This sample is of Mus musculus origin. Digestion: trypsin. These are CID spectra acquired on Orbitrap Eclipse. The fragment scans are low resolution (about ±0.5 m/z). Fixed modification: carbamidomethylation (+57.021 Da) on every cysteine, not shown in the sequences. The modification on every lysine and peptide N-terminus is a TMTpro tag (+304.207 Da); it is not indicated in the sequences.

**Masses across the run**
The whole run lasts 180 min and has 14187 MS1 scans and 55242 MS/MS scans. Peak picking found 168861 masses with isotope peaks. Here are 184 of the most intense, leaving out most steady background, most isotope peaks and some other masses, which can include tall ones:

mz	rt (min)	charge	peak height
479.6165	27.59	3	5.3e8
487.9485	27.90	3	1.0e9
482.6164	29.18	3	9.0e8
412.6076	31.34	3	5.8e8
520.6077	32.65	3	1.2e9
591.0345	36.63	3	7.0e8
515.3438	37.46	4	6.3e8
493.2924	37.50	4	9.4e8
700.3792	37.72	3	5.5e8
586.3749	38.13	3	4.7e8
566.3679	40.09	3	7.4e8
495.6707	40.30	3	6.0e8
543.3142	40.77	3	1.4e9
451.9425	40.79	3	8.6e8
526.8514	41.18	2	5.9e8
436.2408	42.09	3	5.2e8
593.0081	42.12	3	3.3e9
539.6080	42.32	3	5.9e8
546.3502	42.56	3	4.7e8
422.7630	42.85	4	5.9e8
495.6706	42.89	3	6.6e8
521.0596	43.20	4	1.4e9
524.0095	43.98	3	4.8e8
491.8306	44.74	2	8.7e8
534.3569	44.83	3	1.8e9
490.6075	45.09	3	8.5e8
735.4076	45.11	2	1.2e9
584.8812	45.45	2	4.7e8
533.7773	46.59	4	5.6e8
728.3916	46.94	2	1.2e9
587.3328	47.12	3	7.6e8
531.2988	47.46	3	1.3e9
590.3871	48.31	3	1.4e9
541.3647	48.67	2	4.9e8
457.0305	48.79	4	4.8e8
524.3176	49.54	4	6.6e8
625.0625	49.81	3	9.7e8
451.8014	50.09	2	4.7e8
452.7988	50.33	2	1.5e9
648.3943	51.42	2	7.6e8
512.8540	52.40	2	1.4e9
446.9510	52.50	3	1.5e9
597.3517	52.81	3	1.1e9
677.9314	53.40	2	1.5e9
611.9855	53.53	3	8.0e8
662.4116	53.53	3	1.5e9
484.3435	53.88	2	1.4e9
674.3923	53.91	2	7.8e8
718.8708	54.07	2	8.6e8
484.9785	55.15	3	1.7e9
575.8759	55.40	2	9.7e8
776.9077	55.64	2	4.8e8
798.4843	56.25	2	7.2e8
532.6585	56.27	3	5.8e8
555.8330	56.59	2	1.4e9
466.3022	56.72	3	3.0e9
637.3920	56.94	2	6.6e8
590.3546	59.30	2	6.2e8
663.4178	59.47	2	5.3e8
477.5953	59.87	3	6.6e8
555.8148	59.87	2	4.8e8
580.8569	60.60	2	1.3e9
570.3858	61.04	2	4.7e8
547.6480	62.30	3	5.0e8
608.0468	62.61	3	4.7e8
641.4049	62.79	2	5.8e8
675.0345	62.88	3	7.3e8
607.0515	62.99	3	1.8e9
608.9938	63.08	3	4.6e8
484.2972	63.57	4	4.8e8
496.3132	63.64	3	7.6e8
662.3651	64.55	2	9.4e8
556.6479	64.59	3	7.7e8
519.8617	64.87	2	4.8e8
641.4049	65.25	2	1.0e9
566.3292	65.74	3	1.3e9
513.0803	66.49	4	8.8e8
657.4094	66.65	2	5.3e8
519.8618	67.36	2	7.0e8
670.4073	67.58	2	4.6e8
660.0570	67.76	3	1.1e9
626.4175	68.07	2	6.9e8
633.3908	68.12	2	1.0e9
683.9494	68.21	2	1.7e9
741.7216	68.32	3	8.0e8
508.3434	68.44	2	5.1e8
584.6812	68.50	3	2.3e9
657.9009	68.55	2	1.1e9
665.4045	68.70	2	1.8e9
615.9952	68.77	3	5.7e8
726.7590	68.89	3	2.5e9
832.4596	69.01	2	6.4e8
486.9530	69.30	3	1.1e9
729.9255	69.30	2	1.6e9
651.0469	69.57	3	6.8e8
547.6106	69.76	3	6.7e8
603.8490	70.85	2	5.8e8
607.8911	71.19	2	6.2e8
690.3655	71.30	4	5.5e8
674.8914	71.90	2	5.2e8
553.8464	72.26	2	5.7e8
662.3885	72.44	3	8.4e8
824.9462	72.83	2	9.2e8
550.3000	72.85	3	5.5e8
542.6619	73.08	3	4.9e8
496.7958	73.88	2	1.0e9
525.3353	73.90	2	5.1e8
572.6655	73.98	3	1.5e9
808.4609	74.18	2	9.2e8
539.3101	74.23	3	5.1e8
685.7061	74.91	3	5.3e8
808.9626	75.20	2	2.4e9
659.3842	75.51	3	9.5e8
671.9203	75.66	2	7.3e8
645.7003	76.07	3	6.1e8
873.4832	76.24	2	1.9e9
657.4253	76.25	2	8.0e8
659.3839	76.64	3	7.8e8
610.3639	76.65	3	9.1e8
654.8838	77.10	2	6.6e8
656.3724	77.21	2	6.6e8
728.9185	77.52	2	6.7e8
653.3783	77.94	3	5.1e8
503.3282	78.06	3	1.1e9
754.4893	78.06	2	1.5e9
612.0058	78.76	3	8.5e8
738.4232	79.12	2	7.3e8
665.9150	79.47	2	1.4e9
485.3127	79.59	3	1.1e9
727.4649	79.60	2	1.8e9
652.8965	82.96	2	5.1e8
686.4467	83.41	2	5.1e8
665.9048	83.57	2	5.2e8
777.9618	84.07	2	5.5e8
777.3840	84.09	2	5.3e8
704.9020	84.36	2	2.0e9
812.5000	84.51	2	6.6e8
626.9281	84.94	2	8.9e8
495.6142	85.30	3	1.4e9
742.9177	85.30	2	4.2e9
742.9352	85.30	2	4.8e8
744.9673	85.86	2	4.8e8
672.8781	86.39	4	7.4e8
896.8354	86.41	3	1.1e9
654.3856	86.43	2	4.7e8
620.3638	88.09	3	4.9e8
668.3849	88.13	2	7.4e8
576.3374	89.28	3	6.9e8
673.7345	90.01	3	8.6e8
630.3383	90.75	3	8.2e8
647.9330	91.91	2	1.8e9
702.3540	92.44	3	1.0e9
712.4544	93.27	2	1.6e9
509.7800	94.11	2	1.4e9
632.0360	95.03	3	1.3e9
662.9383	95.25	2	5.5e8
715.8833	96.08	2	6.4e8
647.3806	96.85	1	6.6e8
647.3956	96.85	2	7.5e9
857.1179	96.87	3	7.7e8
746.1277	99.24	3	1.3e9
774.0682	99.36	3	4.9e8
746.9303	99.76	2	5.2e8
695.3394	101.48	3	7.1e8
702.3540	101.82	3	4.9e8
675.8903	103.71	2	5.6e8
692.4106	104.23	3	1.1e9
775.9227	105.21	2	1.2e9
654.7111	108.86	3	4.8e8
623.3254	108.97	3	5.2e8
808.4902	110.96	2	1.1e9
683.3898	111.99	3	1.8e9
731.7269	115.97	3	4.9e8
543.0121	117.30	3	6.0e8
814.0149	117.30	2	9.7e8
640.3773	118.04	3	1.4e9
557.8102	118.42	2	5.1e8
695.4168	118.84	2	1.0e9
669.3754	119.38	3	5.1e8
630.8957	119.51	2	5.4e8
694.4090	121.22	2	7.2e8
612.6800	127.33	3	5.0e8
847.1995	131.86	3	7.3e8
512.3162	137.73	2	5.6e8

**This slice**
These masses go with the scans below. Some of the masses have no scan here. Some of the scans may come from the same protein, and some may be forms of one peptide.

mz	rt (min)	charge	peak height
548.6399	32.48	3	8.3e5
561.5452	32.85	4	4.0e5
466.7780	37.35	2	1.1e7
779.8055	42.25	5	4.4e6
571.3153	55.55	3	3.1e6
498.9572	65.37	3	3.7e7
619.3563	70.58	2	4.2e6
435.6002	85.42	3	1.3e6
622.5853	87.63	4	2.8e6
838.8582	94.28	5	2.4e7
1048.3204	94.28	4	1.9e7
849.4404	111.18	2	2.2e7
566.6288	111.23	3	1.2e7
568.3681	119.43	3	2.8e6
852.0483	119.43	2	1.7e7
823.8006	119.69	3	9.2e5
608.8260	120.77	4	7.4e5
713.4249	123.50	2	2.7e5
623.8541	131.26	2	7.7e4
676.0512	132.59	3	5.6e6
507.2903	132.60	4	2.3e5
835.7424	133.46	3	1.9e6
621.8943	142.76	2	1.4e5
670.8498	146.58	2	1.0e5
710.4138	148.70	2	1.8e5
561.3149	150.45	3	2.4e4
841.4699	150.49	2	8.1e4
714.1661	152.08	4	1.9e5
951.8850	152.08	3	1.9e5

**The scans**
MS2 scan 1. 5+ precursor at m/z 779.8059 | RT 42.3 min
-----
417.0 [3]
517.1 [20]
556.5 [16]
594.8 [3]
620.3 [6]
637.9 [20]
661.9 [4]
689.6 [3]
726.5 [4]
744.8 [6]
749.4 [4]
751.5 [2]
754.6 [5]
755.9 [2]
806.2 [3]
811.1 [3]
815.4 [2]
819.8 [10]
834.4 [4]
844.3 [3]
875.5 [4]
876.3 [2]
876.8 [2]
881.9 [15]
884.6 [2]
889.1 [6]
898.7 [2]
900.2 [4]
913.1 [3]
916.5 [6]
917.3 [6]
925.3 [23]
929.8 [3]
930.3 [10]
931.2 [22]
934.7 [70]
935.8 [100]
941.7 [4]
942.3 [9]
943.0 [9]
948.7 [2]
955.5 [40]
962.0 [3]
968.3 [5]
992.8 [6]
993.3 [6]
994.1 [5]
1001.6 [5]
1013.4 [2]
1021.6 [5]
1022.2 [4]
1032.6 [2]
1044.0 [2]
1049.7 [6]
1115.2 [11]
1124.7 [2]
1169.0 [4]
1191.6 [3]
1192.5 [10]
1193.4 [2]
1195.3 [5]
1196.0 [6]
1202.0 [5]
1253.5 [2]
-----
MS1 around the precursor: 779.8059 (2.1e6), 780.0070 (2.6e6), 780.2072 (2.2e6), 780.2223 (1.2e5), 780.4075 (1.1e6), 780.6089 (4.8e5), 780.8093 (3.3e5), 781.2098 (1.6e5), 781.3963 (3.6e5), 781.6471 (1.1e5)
Peak identities:
935.8: b13²⁺
955.5: b19³⁺
925.3: y18³⁺
517.1: y7²⁺
881.9: y17³⁺ or b17-H2O³⁺
1115.2: b16²⁺
620.3: b3
749.4: b4
1032.6: y7
Putative peptide: AEDEGSTEEGGKADEDKSDAEGKPAR (prob. 99%)
From: Transcription elongation factor A protein-like 5 (Tceal5, Q8CCT4)

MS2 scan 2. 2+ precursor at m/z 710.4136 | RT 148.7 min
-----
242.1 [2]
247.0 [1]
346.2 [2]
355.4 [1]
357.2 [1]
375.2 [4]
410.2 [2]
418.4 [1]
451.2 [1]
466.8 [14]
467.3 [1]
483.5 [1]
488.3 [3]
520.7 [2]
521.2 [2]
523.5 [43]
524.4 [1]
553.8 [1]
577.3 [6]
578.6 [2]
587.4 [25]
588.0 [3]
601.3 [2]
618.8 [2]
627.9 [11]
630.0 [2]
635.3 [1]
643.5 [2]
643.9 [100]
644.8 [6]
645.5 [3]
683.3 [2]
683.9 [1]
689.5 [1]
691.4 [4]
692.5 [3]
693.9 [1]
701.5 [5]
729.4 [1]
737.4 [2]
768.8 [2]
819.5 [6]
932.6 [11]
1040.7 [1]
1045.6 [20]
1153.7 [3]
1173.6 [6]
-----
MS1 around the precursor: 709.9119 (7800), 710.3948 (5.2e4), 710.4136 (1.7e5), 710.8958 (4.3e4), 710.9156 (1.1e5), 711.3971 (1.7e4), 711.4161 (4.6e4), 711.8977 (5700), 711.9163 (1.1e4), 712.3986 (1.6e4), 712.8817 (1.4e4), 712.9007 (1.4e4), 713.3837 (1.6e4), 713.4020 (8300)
Peak identities:
1045.6: b6
932.6: b5
819.5: b4
1173.6: b7
701.5: parent-H2O²⁺
691.4: b3
375.2: y3
488.3: y4
Putative peptide: CILQLLQID (prob. 99%)
From: Branched-chain-amino-acid aminotransferase, cytosolic (Bcat1, P24288)

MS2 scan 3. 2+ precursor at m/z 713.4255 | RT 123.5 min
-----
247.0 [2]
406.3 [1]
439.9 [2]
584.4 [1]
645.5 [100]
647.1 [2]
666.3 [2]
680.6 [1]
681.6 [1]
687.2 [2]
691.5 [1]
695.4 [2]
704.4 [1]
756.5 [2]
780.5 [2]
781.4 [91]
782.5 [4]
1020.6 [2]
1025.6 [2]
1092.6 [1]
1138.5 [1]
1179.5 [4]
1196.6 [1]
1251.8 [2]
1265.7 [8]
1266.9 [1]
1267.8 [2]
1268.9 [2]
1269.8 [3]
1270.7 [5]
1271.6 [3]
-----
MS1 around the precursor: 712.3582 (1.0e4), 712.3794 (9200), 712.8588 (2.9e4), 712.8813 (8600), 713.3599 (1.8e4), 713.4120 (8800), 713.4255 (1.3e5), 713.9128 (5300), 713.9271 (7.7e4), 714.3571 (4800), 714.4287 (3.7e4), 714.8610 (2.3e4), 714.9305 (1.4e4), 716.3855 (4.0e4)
Peak identities:
645.5: y5
781.4: b4
782.5: b4+i
1025.6: b6
1251.8: b8
1020.6: y8
Putative peptide: TFLDPFILR (prob. 99%)
From: Receptor-type tyrosine-protein phosphatase gamma (Ptprg, Q05909)

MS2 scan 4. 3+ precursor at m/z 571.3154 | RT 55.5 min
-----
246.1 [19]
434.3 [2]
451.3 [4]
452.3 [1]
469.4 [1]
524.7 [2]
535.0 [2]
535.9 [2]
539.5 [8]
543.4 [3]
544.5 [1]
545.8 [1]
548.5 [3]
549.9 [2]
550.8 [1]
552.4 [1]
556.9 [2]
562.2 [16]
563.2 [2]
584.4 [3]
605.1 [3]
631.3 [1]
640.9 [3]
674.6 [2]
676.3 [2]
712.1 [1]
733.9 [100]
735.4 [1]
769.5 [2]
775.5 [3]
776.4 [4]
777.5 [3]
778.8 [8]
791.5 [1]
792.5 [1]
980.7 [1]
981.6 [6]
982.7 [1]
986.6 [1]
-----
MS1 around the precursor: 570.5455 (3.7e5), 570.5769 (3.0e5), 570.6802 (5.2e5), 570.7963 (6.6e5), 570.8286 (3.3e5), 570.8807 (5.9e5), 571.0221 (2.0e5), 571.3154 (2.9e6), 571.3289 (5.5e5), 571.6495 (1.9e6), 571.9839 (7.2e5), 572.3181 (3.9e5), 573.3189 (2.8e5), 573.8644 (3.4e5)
Peak identities: no assignments
Putative peptide: none found

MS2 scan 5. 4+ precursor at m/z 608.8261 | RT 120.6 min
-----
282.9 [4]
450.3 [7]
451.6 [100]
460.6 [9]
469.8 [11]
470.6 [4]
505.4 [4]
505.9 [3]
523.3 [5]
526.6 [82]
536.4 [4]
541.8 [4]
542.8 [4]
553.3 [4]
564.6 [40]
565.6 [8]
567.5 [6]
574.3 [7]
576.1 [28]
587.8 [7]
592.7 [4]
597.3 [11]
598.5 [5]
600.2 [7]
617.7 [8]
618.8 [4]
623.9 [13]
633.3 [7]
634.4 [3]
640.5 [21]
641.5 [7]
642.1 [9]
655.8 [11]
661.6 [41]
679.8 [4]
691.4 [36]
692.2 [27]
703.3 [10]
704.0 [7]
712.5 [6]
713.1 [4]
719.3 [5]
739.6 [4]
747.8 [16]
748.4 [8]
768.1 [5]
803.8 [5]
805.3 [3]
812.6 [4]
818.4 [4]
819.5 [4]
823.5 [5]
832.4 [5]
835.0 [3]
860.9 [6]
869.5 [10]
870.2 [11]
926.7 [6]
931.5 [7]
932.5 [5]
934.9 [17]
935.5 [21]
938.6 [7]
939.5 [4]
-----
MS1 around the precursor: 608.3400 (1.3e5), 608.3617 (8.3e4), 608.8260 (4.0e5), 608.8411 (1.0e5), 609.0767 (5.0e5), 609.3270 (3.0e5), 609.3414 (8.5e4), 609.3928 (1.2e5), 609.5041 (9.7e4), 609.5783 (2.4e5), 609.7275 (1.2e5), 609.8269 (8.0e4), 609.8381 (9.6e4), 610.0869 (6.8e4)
Peak identities:
451.6: y1
526.6: b7²⁺
564.6: y2
691.4: y10²⁺
640.5: b3
934.9: b15²⁺
747.8: y11²⁺ or b12²⁺
469.8: y5²⁺ or b6²⁺
869.5: b14²⁺
642.1: y9²⁺
565.6: y2+i
641.5: b3+i
Putative peptide: MGFPSNIVDSAAENMIK (prob. 99%)
From: Succinate--CoA ligase [ADP-forming] subunit beta, mitochondrial (Sucla2, Q9Z2I9)

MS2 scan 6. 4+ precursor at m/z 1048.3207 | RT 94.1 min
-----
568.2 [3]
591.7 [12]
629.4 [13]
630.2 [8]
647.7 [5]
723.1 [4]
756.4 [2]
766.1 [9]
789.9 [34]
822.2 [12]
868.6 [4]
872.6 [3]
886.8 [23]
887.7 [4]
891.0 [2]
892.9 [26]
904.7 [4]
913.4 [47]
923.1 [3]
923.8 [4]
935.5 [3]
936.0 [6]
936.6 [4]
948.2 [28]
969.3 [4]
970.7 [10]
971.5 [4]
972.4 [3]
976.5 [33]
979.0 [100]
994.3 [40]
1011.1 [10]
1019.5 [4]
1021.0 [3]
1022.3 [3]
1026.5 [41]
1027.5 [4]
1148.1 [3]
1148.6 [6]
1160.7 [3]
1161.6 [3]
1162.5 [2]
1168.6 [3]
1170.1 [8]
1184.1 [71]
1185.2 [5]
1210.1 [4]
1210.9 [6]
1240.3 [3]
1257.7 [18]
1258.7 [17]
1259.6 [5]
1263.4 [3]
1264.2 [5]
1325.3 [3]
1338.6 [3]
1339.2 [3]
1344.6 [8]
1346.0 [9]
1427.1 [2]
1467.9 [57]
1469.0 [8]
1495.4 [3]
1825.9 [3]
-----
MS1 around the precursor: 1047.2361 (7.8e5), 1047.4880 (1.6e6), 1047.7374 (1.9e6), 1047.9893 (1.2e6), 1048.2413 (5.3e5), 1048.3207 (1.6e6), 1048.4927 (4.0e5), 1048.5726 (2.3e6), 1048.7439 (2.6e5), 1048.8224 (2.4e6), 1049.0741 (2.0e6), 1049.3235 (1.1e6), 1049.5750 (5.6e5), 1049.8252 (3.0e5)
Peak identities:
979.0: b22³⁺
1184.1: b17²⁺
913.4: y14²⁺
789.9: b17³⁺
948.2: y15²⁺
892.9: b20³⁺
886.8: b11²⁺ or b20-H2O³⁺
1257.7: y9
1258.7: y9+i
629.4: y9²⁺
822.2: b18³⁺
970.7: b13²⁺
1011.1: b23³⁺
766.1: b16³⁺
1210.1: y20²⁺
904.7: b5
1148.1: b16²⁺
1160.7: y8
Putative peptide: TAWLQGGLAHKPAPEEAPPDEEPPKEVLAEA (prob. 99%)
From: Rod outer segment membrane protein 1 (Rom1, P32958)

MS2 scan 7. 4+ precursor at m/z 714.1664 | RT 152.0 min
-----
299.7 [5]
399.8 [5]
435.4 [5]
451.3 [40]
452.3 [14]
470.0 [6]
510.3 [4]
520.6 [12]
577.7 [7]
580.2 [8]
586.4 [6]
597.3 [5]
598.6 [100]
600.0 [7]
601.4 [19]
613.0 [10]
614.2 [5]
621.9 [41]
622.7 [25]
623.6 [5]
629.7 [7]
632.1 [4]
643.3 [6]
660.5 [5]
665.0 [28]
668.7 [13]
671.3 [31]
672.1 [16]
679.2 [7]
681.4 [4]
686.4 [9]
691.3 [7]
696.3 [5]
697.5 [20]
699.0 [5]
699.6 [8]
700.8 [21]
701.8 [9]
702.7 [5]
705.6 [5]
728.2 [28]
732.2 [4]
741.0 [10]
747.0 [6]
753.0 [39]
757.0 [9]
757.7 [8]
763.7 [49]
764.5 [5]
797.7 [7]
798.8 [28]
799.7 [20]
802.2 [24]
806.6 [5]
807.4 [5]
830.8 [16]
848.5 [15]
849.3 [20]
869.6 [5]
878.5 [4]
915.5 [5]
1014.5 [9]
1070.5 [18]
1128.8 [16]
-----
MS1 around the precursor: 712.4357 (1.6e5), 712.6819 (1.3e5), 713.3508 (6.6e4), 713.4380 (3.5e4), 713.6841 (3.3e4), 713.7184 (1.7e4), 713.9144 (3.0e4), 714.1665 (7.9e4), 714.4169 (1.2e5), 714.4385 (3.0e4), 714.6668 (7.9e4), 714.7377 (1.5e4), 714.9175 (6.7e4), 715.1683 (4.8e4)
Peak identities:
598.6: y2
763.7: b13²⁺
621.9: b10²⁺
451.3: y1
671.3: b11²⁺
665.0: y9²⁺
728.2: b12²⁺
798.8: b5
700.8: y10²⁺
697.5: y3
1070.5: b19-H2O²⁺
1128.8: b20²⁺
848.5: b15²⁺
452.3: y1+i
757.0: y11²⁺
1014.5: b18²⁺
699.6: b4
806.6: y12²⁺
869.6: b6
Putative peptide: IIPAVASTNAVIAAVCATEVFK (prob. 99%)
From: NEDD8-activating enzyme E1 catalytic subunit (Uba3, Q8C878)

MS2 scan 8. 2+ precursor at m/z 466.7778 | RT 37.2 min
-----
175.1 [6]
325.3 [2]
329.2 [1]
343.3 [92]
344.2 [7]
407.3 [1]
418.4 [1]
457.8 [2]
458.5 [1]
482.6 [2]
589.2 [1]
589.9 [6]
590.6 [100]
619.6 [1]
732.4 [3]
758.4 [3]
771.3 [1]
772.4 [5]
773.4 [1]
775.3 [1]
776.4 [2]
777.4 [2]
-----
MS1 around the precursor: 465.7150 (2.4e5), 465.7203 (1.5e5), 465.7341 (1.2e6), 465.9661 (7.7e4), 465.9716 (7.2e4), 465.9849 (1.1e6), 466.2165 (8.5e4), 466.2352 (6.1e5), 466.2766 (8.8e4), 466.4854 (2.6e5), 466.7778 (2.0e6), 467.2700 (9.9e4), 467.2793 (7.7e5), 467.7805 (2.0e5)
Peak identities: no assignments
Putative peptide: no confident match

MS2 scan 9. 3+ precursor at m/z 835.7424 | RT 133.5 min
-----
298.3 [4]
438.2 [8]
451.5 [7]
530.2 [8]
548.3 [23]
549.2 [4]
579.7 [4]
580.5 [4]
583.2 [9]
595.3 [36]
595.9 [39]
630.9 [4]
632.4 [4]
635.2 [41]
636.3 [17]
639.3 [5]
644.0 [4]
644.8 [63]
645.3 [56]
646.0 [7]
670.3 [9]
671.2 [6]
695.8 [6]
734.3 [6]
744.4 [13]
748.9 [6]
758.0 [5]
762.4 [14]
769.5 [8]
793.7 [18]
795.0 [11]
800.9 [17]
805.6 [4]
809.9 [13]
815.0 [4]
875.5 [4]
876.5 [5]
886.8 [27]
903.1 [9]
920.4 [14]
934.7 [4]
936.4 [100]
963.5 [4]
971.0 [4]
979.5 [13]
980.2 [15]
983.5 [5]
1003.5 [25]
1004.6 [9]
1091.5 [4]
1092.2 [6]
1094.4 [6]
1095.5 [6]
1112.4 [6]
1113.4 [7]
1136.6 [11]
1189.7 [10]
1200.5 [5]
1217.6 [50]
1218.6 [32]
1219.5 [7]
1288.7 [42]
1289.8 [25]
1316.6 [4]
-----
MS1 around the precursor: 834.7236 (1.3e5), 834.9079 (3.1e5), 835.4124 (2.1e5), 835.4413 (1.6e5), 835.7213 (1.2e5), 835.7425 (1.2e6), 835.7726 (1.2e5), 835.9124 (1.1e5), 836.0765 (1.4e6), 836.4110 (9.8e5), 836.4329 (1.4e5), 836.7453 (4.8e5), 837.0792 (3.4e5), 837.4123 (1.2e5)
Peak identities:
936.4: b13²⁺
1217.6: y11
1288.7: b8
635.2: y6
1218.6: y11+i
886.8: b12²⁺
1289.8: b8+i
1003.5: b6
548.3: y5
793.7: b11²⁺
636.3: y6+i
762.4: b4
920.4: y8
744.4: b4-H2O
979.5: b14²⁺
1136.6: b17²⁺
1189.7: b7
1004.6: b6+i
530.2: y5-H2O
748.9: b10-H2O²⁺
734.3: y7
758.0: b10²⁺
549.2: y5+i
875.5: b5
1316.6: y12
Putative peptide: AQEELQWVPEAWVSPDTES (prob. 99%)
From: MAGUK p55 subfamily member 4 (Mpp4, Q6P7F1)

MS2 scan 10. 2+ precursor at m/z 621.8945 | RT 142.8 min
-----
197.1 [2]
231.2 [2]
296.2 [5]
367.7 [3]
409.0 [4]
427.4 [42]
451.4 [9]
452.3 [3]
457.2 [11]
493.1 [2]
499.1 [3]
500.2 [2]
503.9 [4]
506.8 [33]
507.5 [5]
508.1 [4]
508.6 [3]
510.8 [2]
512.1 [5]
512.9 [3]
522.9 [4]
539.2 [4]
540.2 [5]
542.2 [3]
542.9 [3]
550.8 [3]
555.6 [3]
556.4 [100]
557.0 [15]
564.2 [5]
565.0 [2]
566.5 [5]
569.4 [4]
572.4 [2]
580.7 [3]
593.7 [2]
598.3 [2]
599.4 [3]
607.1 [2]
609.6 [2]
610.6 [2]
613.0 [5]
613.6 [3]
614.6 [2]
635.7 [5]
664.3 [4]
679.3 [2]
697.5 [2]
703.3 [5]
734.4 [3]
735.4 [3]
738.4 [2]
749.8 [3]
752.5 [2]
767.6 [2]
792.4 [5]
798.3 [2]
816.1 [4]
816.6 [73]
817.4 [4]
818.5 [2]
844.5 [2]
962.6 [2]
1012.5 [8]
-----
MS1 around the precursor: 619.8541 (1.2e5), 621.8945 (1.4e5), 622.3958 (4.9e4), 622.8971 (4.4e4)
Peak identities:
816.6: b5
427.4: y4
1012.5: b7
540.2: y5
703.3: b4
817.4: b5+i
798.3: b5-H2O
231.2: y2
Putative peptide: MAPVLPVVL (prob. 95%)
From: Rod outer segment membrane protein 1 (Rom1, P32958)

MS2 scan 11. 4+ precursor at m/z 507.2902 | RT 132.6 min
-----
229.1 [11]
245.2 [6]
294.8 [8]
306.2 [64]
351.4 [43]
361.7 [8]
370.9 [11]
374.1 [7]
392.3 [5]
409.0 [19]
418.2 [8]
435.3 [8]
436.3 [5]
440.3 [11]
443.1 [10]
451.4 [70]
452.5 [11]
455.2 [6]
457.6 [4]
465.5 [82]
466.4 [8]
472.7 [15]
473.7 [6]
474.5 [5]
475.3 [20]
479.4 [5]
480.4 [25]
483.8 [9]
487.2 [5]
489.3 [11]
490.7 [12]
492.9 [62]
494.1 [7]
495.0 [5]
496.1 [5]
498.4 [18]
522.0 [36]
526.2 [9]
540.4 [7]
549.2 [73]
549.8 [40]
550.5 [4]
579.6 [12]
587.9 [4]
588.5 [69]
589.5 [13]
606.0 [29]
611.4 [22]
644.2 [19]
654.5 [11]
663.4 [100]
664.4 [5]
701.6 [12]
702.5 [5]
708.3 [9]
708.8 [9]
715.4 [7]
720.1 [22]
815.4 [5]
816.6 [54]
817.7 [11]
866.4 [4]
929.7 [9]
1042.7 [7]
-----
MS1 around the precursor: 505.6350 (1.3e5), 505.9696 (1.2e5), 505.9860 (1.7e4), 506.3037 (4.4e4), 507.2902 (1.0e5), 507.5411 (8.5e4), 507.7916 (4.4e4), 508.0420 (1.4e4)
Peak identities:
663.4: y8²⁺
465.5: b6²⁺
549.2: y6²⁺
451.4: y1
588.5: b3
306.2: y2²⁺
492.9: y5²⁺
816.6: b5
351.4: b4²⁺
522.0: b7²⁺
606.0: y7²⁺
611.4: y2
720.1: y9²⁺
475.3: b2
644.2: b9²⁺
409.0: b5²⁺
589.5: b3+i
579.6: b8²⁺
701.6: b4
452.5: y1+i
817.7: b5+i
370.9: y3²⁺
654.5: y8-H2O²⁺
929.7: b6
708.8: b10²⁺
294.8: b3²⁺
418.2: b1
435.3: y4²⁺
540.4: y6-H2O²⁺
1042.7: b7
702.5: b4+i
Putative peptide: LGILDLLDEECK (prob. 99%)
From: Unconventional myosin-Va (Myo5a, Q99104) (or a close relative)

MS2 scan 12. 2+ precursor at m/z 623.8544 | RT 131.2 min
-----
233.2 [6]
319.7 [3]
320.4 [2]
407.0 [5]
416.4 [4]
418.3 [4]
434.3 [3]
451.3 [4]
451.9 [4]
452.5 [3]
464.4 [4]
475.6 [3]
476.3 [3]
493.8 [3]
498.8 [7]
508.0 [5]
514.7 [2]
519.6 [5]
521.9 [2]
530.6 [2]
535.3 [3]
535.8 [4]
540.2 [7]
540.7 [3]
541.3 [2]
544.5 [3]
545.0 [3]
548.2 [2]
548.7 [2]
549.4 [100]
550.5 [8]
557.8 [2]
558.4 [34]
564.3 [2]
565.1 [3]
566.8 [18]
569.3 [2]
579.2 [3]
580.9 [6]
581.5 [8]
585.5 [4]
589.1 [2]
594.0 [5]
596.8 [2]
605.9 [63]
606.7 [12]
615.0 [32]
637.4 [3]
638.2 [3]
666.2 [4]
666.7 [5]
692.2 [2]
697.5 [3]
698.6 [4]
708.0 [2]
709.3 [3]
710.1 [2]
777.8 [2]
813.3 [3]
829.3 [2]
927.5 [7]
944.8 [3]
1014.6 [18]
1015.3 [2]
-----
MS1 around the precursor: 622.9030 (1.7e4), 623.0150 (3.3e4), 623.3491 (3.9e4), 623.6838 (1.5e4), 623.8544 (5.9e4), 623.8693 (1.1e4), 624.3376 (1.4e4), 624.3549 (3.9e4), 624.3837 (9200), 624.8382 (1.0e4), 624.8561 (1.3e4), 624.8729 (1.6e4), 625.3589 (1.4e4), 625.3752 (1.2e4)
Peak identities:
615.0: parent-H2O²⁺
1014.6: b6
927.5: b5
233.2: y2
418.3: b1
434.3: y4
564.3: y5-NH3
Putative peptide: LTFFNSTL (prob. 99%)
From: Cytosolic 10-formyltetrahydrofolate dehydrogenase (Aldh1l1, Q8R0Y6)

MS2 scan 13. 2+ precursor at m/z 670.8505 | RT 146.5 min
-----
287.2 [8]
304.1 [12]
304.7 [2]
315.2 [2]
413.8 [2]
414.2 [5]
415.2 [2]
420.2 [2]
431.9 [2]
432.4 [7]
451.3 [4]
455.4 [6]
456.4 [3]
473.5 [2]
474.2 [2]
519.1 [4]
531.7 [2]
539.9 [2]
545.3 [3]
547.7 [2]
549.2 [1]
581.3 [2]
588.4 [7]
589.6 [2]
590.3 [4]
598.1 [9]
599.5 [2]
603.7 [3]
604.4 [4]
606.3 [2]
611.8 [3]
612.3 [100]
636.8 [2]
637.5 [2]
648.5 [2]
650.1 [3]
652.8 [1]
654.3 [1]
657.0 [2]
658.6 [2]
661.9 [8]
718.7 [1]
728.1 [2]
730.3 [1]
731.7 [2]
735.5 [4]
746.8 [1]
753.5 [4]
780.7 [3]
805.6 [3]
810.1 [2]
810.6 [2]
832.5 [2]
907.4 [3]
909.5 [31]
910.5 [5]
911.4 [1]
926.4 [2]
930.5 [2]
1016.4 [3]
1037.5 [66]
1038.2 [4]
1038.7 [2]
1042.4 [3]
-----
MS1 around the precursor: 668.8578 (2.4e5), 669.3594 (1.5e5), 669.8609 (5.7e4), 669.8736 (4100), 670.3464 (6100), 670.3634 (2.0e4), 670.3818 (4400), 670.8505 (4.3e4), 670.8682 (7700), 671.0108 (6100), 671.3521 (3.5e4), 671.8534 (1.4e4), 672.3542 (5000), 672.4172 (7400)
Peak identities:
1037.5: b6
909.5: b5
304.1: y2
432.4: y3
910.5: b5+i
414.2: y3-H2O
753.5: b3
810.6: b4
606.3: b2
Putative peptide: DWFGVQWV (prob. 99%)
From: Rod outer segment membrane protein 1 (Rom1, P32958)

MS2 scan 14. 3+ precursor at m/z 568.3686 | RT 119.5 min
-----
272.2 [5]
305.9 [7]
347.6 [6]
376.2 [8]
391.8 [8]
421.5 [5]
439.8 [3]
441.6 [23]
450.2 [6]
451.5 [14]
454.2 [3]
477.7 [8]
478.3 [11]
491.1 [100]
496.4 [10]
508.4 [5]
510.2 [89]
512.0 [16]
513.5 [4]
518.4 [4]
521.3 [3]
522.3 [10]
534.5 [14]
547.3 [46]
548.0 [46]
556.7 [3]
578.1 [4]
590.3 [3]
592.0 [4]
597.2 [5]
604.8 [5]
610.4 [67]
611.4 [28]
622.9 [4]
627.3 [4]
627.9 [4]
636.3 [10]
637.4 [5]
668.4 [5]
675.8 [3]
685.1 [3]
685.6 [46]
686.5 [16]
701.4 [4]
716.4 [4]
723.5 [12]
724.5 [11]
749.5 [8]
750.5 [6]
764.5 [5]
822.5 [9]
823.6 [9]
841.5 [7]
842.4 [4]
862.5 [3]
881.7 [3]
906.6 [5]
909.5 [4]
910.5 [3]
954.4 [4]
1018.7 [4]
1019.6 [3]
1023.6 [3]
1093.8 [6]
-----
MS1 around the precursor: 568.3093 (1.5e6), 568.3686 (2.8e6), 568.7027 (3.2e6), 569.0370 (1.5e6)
Peak identities:
491.1: b7²⁺
510.2: y9²⁺
610.4: y5
547.3: b8²⁺
685.6: b4
611.4: y5+i
441.6: b6²⁺
686.5: b4+i
723.5: y6
496.4: y4-NH3
822.5: y7
376.2: b1
1093.8: b8
764.5: b5-H2O
272.2: y2
1018.7: y9
881.7: b6
1019.6: y9+i
Putative peptide: APVLPVVLPLQPR (prob. 99%)
From: Rod outer segment membrane protein 1 (Rom1, P32958)

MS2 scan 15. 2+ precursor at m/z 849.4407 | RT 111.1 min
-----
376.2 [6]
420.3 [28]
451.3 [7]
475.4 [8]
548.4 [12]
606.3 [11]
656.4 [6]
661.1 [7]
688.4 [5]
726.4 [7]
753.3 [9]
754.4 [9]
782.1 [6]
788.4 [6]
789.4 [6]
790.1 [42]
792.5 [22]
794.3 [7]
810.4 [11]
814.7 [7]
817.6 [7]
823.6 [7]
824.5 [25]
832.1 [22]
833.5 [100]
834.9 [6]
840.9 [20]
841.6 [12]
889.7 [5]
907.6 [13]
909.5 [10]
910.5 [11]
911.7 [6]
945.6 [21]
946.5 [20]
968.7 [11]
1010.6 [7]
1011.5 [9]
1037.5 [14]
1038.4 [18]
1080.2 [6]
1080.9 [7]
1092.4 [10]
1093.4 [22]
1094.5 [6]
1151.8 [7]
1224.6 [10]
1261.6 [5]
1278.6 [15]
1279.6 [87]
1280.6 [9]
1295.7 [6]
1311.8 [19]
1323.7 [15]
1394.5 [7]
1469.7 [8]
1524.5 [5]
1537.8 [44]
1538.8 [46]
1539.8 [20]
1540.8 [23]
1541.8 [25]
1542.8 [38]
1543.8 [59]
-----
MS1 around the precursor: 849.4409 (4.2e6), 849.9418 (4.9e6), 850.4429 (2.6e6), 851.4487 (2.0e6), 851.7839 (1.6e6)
Compared with scan 13, the neutral mass is about 357.18 Da heavier. The peaks in common include scan 13's b2, b3, b4, b5 and b6. Moved by the same mass: scan 13's y2 to 661.1 (y5 here), y3 to 789.4 (y6 here).
Peak identities:
420.3: b1
792.5: b4-H2O
945.6: y8
1278.6: y10
1037.5: b6
606.3: b2
810.4: b4
909.5: b5
1092.4: y9
753.3: b3
475.4: y4
661.1: y5
376.2: y3
789.4: y6
1261.6: y10-NH3
Putative peptide: DWFGVQWVSNR (prob. 90%)
From: Rod outer segment membrane protein 1 (Rom1, P32958)

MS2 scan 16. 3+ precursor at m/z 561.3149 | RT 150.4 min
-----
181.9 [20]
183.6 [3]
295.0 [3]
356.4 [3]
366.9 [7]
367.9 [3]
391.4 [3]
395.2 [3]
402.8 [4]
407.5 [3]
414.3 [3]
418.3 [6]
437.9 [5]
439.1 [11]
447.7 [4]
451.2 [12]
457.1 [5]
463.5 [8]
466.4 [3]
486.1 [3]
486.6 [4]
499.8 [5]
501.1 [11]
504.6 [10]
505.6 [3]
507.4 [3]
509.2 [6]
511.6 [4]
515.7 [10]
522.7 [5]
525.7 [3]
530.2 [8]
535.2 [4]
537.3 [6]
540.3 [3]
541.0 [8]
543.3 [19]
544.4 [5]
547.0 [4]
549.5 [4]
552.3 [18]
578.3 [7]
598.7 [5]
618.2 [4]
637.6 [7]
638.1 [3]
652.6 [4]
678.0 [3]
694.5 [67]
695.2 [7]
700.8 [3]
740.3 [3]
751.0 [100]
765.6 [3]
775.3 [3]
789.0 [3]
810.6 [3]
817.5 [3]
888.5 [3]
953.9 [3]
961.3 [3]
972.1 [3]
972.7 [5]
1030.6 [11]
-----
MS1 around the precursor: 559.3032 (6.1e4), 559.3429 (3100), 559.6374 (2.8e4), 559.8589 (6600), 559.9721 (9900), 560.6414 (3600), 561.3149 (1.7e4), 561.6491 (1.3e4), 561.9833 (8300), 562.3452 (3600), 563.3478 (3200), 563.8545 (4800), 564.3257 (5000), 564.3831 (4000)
Peak identities:
751.0: b11²⁺
694.5: b10²⁺
181.9: y1
1030.6: b7
515.7: b7²⁺
578.3: b2
418.3: b1
765.6: y6
295.0: y2
Putative peptide: LCPGGQLPFLLY (prob. 90%)
From: Chloride intracellular channel protein 1 (Clic1, Q9Z1Q5)

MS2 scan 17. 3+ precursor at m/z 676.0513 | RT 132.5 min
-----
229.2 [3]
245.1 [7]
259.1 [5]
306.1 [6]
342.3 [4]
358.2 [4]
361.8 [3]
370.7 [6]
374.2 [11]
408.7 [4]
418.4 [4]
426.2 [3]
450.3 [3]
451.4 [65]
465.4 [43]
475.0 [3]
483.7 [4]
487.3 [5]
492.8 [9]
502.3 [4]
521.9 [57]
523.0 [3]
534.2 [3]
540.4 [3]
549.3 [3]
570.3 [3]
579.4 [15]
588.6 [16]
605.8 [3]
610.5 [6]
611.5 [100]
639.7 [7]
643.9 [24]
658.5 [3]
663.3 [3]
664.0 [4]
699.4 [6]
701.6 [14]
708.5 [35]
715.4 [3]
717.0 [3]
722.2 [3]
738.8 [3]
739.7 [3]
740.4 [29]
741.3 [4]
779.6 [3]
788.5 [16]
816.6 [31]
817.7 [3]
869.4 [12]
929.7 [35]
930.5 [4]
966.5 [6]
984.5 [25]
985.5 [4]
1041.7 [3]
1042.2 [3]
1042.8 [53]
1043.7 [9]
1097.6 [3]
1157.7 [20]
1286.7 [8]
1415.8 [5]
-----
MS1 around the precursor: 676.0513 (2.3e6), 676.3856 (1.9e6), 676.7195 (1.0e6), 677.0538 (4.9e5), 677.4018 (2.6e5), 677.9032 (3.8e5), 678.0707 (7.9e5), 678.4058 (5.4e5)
Same neutral mass as scan 11, in a different charge state and at about the same time. Recurring here: scan 11's b9²⁺, b10²⁺, y1, y2, y5²⁺, y6²⁺, y7²⁺ and y8²⁺.
Peak identities:
611.5: y2
451.4: y1
521.9: b7²⁺
1042.8: b7
465.4: b6²⁺
708.5: b10²⁺
929.7: b6
816.6: b5
740.4: y3
984.5: y5
643.9: b9²⁺
1157.7: b8
788.5: b11²⁺ or a5
588.6: b3
579.4: b8²⁺
701.6: b4
869.4: y4
492.8: y5²⁺
1043.7: b7+i
1286.7: b9
966.5: y5-H2O
1415.8: b10
930.5: b6+i
741.3: y3+i
418.4: b1
985.5: y5+i
779.6: b11-H2O²⁺
1097.6: y6
663.3: y8²⁺
817.7: b5+i
605.8: y7²⁺
549.3: y6²⁺
Putative peptide: LGILDLLDEECK (prob. 99%)
From: Unconventional myosin-Va (Myo5a, Q99104) (or a close relative)

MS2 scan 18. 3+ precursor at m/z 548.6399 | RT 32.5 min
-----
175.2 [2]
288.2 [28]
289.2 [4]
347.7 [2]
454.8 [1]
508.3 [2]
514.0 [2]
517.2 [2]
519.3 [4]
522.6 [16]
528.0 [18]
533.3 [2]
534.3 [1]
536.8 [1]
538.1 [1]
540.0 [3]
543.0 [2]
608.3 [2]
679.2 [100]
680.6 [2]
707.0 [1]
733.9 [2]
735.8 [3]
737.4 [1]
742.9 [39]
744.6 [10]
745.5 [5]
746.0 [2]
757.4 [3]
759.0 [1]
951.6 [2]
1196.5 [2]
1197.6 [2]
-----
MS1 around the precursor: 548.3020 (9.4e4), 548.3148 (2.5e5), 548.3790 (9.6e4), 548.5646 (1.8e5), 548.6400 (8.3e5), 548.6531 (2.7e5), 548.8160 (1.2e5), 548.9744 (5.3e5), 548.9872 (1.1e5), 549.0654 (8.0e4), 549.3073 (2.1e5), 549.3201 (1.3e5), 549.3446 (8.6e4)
Peak identities:
679.2: b6²⁺
288.2: y2
735.8: b7²⁺
175.2: y1
517.2: y4
Putative peptide: KCTENDIR (prob. 55%)
From: CUGBP Elav-like family member 1 (Celf1, P28659), if the peptide is right

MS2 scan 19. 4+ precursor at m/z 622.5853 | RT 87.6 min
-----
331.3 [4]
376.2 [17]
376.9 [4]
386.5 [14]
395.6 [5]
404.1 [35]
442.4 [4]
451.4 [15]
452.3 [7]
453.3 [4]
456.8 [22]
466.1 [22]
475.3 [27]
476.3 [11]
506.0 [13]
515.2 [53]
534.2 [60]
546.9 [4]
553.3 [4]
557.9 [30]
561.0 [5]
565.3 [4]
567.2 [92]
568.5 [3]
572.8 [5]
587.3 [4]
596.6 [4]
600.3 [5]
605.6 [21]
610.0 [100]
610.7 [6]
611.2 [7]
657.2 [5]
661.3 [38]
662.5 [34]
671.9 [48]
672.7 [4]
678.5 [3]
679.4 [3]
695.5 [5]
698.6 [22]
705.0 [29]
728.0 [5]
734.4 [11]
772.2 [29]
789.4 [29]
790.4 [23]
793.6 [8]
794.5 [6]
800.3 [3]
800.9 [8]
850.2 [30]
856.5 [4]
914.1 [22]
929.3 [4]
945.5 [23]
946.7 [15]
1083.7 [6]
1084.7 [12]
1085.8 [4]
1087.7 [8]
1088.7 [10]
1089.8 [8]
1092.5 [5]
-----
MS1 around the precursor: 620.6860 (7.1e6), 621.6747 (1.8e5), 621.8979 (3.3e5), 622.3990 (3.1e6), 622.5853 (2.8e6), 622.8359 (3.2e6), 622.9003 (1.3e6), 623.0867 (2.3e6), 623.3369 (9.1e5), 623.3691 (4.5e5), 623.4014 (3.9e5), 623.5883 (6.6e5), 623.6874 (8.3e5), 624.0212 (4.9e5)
Against scan 15, this peptide measures about 789.45 Da heavier. Recurring here: scan 15's y3, y4, y5, y6, y8 and y9.
Peak identities:
567.2: b9³⁺
534.2: b8³⁺
515.2: b7³⁺
671.9: b11³⁺
661.3: y5
850.2: b9²⁺
705.0: b12³⁺
789.4: y6
772.2: b7²⁺
475.3: y4
945.5: y8
698.6: b6²⁺
605.6: b5²⁺
376.2: y3
946.7: y8+i
476.3: y4+i
800.9: b8²⁺
1092.5: y9
331.3: y5²⁺
546.9: y9²⁺
442.4: b1
Putative peptide: HGYKDWFGVQWVSNR (prob. 99%)
From: Rod outer segment membrane protein 1 (Rom1, P32958)

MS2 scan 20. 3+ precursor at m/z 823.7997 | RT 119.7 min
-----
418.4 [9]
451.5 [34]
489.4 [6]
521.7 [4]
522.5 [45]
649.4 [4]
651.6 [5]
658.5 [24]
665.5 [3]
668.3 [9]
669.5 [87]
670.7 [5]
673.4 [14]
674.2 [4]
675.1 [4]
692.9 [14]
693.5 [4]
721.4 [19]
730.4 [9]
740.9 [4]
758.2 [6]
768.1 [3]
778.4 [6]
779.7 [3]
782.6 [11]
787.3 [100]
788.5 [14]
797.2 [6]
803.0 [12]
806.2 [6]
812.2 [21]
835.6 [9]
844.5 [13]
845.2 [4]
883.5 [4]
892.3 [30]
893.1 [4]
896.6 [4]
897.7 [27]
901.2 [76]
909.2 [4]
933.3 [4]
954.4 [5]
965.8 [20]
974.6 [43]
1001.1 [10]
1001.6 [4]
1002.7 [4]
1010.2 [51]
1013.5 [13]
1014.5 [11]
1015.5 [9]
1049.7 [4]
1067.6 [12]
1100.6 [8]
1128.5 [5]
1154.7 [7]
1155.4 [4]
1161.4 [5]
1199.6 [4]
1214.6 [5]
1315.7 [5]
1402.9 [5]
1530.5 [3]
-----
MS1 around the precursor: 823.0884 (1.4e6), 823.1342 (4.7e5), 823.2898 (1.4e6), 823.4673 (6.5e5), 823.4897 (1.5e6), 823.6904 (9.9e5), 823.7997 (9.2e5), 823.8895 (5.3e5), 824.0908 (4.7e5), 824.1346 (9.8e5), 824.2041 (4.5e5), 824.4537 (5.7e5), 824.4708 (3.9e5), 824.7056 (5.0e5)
Peak identities:
787.3: b13²⁺
669.5: y3
901.2: b15²⁺
1010.2: b17²⁺
522.5: y2
974.6: b16²⁺
451.5: y1
892.3: b15-H2O²⁺
897.7: y5
658.5: b10²⁺
965.8: b16-H2O²⁺
721.4: b12-H2O²⁺
692.9: b11-H2O²⁺
673.4: b4
1013.5: b7
844.5: b14²⁺
1067.6: y7
782.6: y4
1001.1: b17-H2O²⁺
835.6: b14-H2O²⁺
730.4: b12²⁺
418.4: b1
1100.6: b8
1154.7: y8
489.4: b2
1214.6: b9
1315.7: b10
1402.9: b11
649.4: b10-H2O²⁺
1049.7: y7-H2O
Putative peptide: LAALNPESNTSGLDIFAK (prob. 99%)
From: Chloride intracellular channel protein 1 (Clic1, Q9Z1Q5)

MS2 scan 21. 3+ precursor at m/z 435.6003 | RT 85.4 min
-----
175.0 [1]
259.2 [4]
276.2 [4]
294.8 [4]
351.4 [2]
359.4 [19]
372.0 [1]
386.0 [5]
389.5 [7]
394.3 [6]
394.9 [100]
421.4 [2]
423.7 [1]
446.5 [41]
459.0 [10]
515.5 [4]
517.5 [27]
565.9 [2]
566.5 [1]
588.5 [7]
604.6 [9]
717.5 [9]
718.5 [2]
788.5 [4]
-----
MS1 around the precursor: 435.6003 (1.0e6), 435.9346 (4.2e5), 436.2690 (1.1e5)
Peak identities:
394.9: b5²⁺
446.5: y4
517.5: y5
359.4: b4²⁺
459.0: b7²⁺
717.5: b4
604.6: b3
389.5: y3
588.5: y6
386.0: b5-H2O²⁺
294.8: y6²⁺
788.5: b5
276.2: y2
515.5: b8²⁺
565.9: b9²⁺
351.4: y7²⁺
718.5: b4+i
Putative peptide: ALDLAAGITR (prob. 99%)
From: Receptor expression-enhancing protein 6 (Reep6, Q9JM62)

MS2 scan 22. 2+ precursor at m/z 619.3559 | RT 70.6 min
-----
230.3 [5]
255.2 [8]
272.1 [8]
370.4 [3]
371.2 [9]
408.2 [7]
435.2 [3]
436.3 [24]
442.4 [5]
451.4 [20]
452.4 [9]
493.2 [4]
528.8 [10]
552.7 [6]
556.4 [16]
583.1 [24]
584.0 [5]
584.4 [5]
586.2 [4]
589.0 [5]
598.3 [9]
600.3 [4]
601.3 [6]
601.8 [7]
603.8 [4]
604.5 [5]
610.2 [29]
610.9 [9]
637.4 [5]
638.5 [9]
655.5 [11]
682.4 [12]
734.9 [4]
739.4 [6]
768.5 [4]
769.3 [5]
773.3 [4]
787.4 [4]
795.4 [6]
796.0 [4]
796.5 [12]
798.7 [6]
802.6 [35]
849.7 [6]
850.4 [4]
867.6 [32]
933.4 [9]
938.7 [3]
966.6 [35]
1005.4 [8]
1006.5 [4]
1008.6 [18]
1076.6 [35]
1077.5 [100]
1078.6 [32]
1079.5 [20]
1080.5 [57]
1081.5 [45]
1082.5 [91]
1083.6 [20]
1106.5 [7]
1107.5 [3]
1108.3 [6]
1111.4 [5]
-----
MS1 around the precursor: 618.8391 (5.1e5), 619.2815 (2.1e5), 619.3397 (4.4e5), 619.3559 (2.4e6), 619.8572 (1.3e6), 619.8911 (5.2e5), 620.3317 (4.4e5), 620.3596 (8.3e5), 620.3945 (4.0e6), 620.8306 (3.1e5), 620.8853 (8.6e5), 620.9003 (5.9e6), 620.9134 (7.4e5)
Peak identities:
802.6: y7
966.6: b6
867.6: b5
610.2: parent-H2O²⁺
436.3: b1
556.4: y5
682.4: b3
655.5: y6
371.2: y3
638.5: y6-NH3
255.2: y2-NH3
272.1: y2
408.2: a1
849.7: b5-H2O
739.4: b4
637.4: y6-H2O
Putative peptide: MFVGQVPR (prob. 99%)
From: CUGBP Elav-like family member 1 (Celf1, P28659)

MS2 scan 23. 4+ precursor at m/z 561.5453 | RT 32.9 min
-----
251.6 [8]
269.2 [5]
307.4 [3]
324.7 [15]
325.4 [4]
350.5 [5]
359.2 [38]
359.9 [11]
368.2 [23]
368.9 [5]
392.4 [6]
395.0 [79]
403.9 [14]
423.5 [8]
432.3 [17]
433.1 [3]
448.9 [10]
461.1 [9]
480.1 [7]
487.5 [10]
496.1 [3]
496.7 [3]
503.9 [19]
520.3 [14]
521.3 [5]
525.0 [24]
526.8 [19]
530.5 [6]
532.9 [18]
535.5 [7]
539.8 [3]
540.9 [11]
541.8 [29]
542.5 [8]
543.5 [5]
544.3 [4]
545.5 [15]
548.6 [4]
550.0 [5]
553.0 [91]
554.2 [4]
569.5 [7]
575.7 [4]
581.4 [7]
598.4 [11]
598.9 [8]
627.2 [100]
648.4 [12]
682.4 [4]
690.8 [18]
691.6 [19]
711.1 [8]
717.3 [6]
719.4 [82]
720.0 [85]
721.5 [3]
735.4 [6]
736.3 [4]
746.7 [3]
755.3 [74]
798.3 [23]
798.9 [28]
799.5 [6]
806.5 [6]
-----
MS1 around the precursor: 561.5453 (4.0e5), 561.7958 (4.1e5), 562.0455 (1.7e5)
Peak identities:
627.2: y11²⁺
719.4: y13²⁺
755.3: y14²⁺
541.8: y9²⁺
798.9: y15²⁺
503.9: y14³⁺
532.9: y15³⁺ or y9-H2O²⁺
520.3: b2
648.4: b3
598.4: y10²⁺
448.9: y7²⁺
461.1: y12³⁺
735.4: b4
806.5: b5
521.3: b2+i
Putative peptide: SQQSAGQGLGEAPRPHYR (prob. 99%)
From: Breakpoint cluster region protein (Bcr, Q6PAJ1)

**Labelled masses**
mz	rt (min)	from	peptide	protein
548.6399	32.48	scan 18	KCTENDIR (uncertain)	Celf1, if the peptide is right
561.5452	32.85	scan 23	SQQSAGQGLGEAPRPHYR	Bcr
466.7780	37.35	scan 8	unassigned	-
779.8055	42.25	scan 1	AEDEGSTEEGGKADEDKSDAEGKPAR	Tceal5
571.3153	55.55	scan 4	unassigned	-
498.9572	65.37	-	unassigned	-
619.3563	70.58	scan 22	MFVGQVPR	Celf1
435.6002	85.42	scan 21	ALDLAAGITR	Reep6
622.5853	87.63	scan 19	HGYKDWFGVQWVSNR	Rom1
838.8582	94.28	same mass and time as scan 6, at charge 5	TAWLQGGLAHKPAPEEAPPDEEPPKEVLAEA	Rom1
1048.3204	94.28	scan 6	TAWLQGGLAHKPAPEEAPPDEEPPKEVLAEA	Rom1
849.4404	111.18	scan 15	DWFGVQWVSNR	Rom1
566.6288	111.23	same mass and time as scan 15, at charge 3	DWFGVQWVSNR	Rom1
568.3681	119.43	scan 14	APVLPVVLPLQPR	Rom1
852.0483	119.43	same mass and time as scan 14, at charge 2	APVLPVVLPLQPR	Rom1
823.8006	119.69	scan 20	LAALNPESNTSGLDIFAK	Clic1
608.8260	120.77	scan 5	MGFPSNIVDSAAENMIK	Sucla2
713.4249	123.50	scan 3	TFLDPFILR	Ptprg
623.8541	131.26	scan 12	LTFFNSTL	Aldh1l1
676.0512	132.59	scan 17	LGILDLLDEECK	Myo5a (or a close relative)
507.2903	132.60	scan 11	LGILDLLDEECK	Myo5a (or a close relative)
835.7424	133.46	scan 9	AQEELQWVPEAWVSPDTES	Mpp4
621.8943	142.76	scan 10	MAPVLPVVL	Rom1
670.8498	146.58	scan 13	DWFGVQWV	Rom1
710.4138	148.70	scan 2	CILQLLQID	Bcat1
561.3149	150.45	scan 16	LCPGGQLPFLLY	Clic1
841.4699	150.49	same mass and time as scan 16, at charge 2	LCPGGQLPFLLY	Clic1
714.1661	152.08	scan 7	IIPAVASTNAVIAAVCATEVFK	Uba3
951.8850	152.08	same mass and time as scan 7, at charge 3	IIPAVASTNAVIAAVCATEVFK	Uba3

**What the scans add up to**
- Scans 6, 10, 13, 14, 15 and 19: 6 peptides of Rod outer segment membrane protein 1 (Rom1, P32958). These scans cover residues 1-14, 172-186 and 321-351 of its 351 residues.
- Scans 16 and 20: 2 peptides of Chloride intracellular channel protein 1 (Clic1, Q9Z1Q5). These scans cover residues 58-69 and 96-113 of its 241 residues.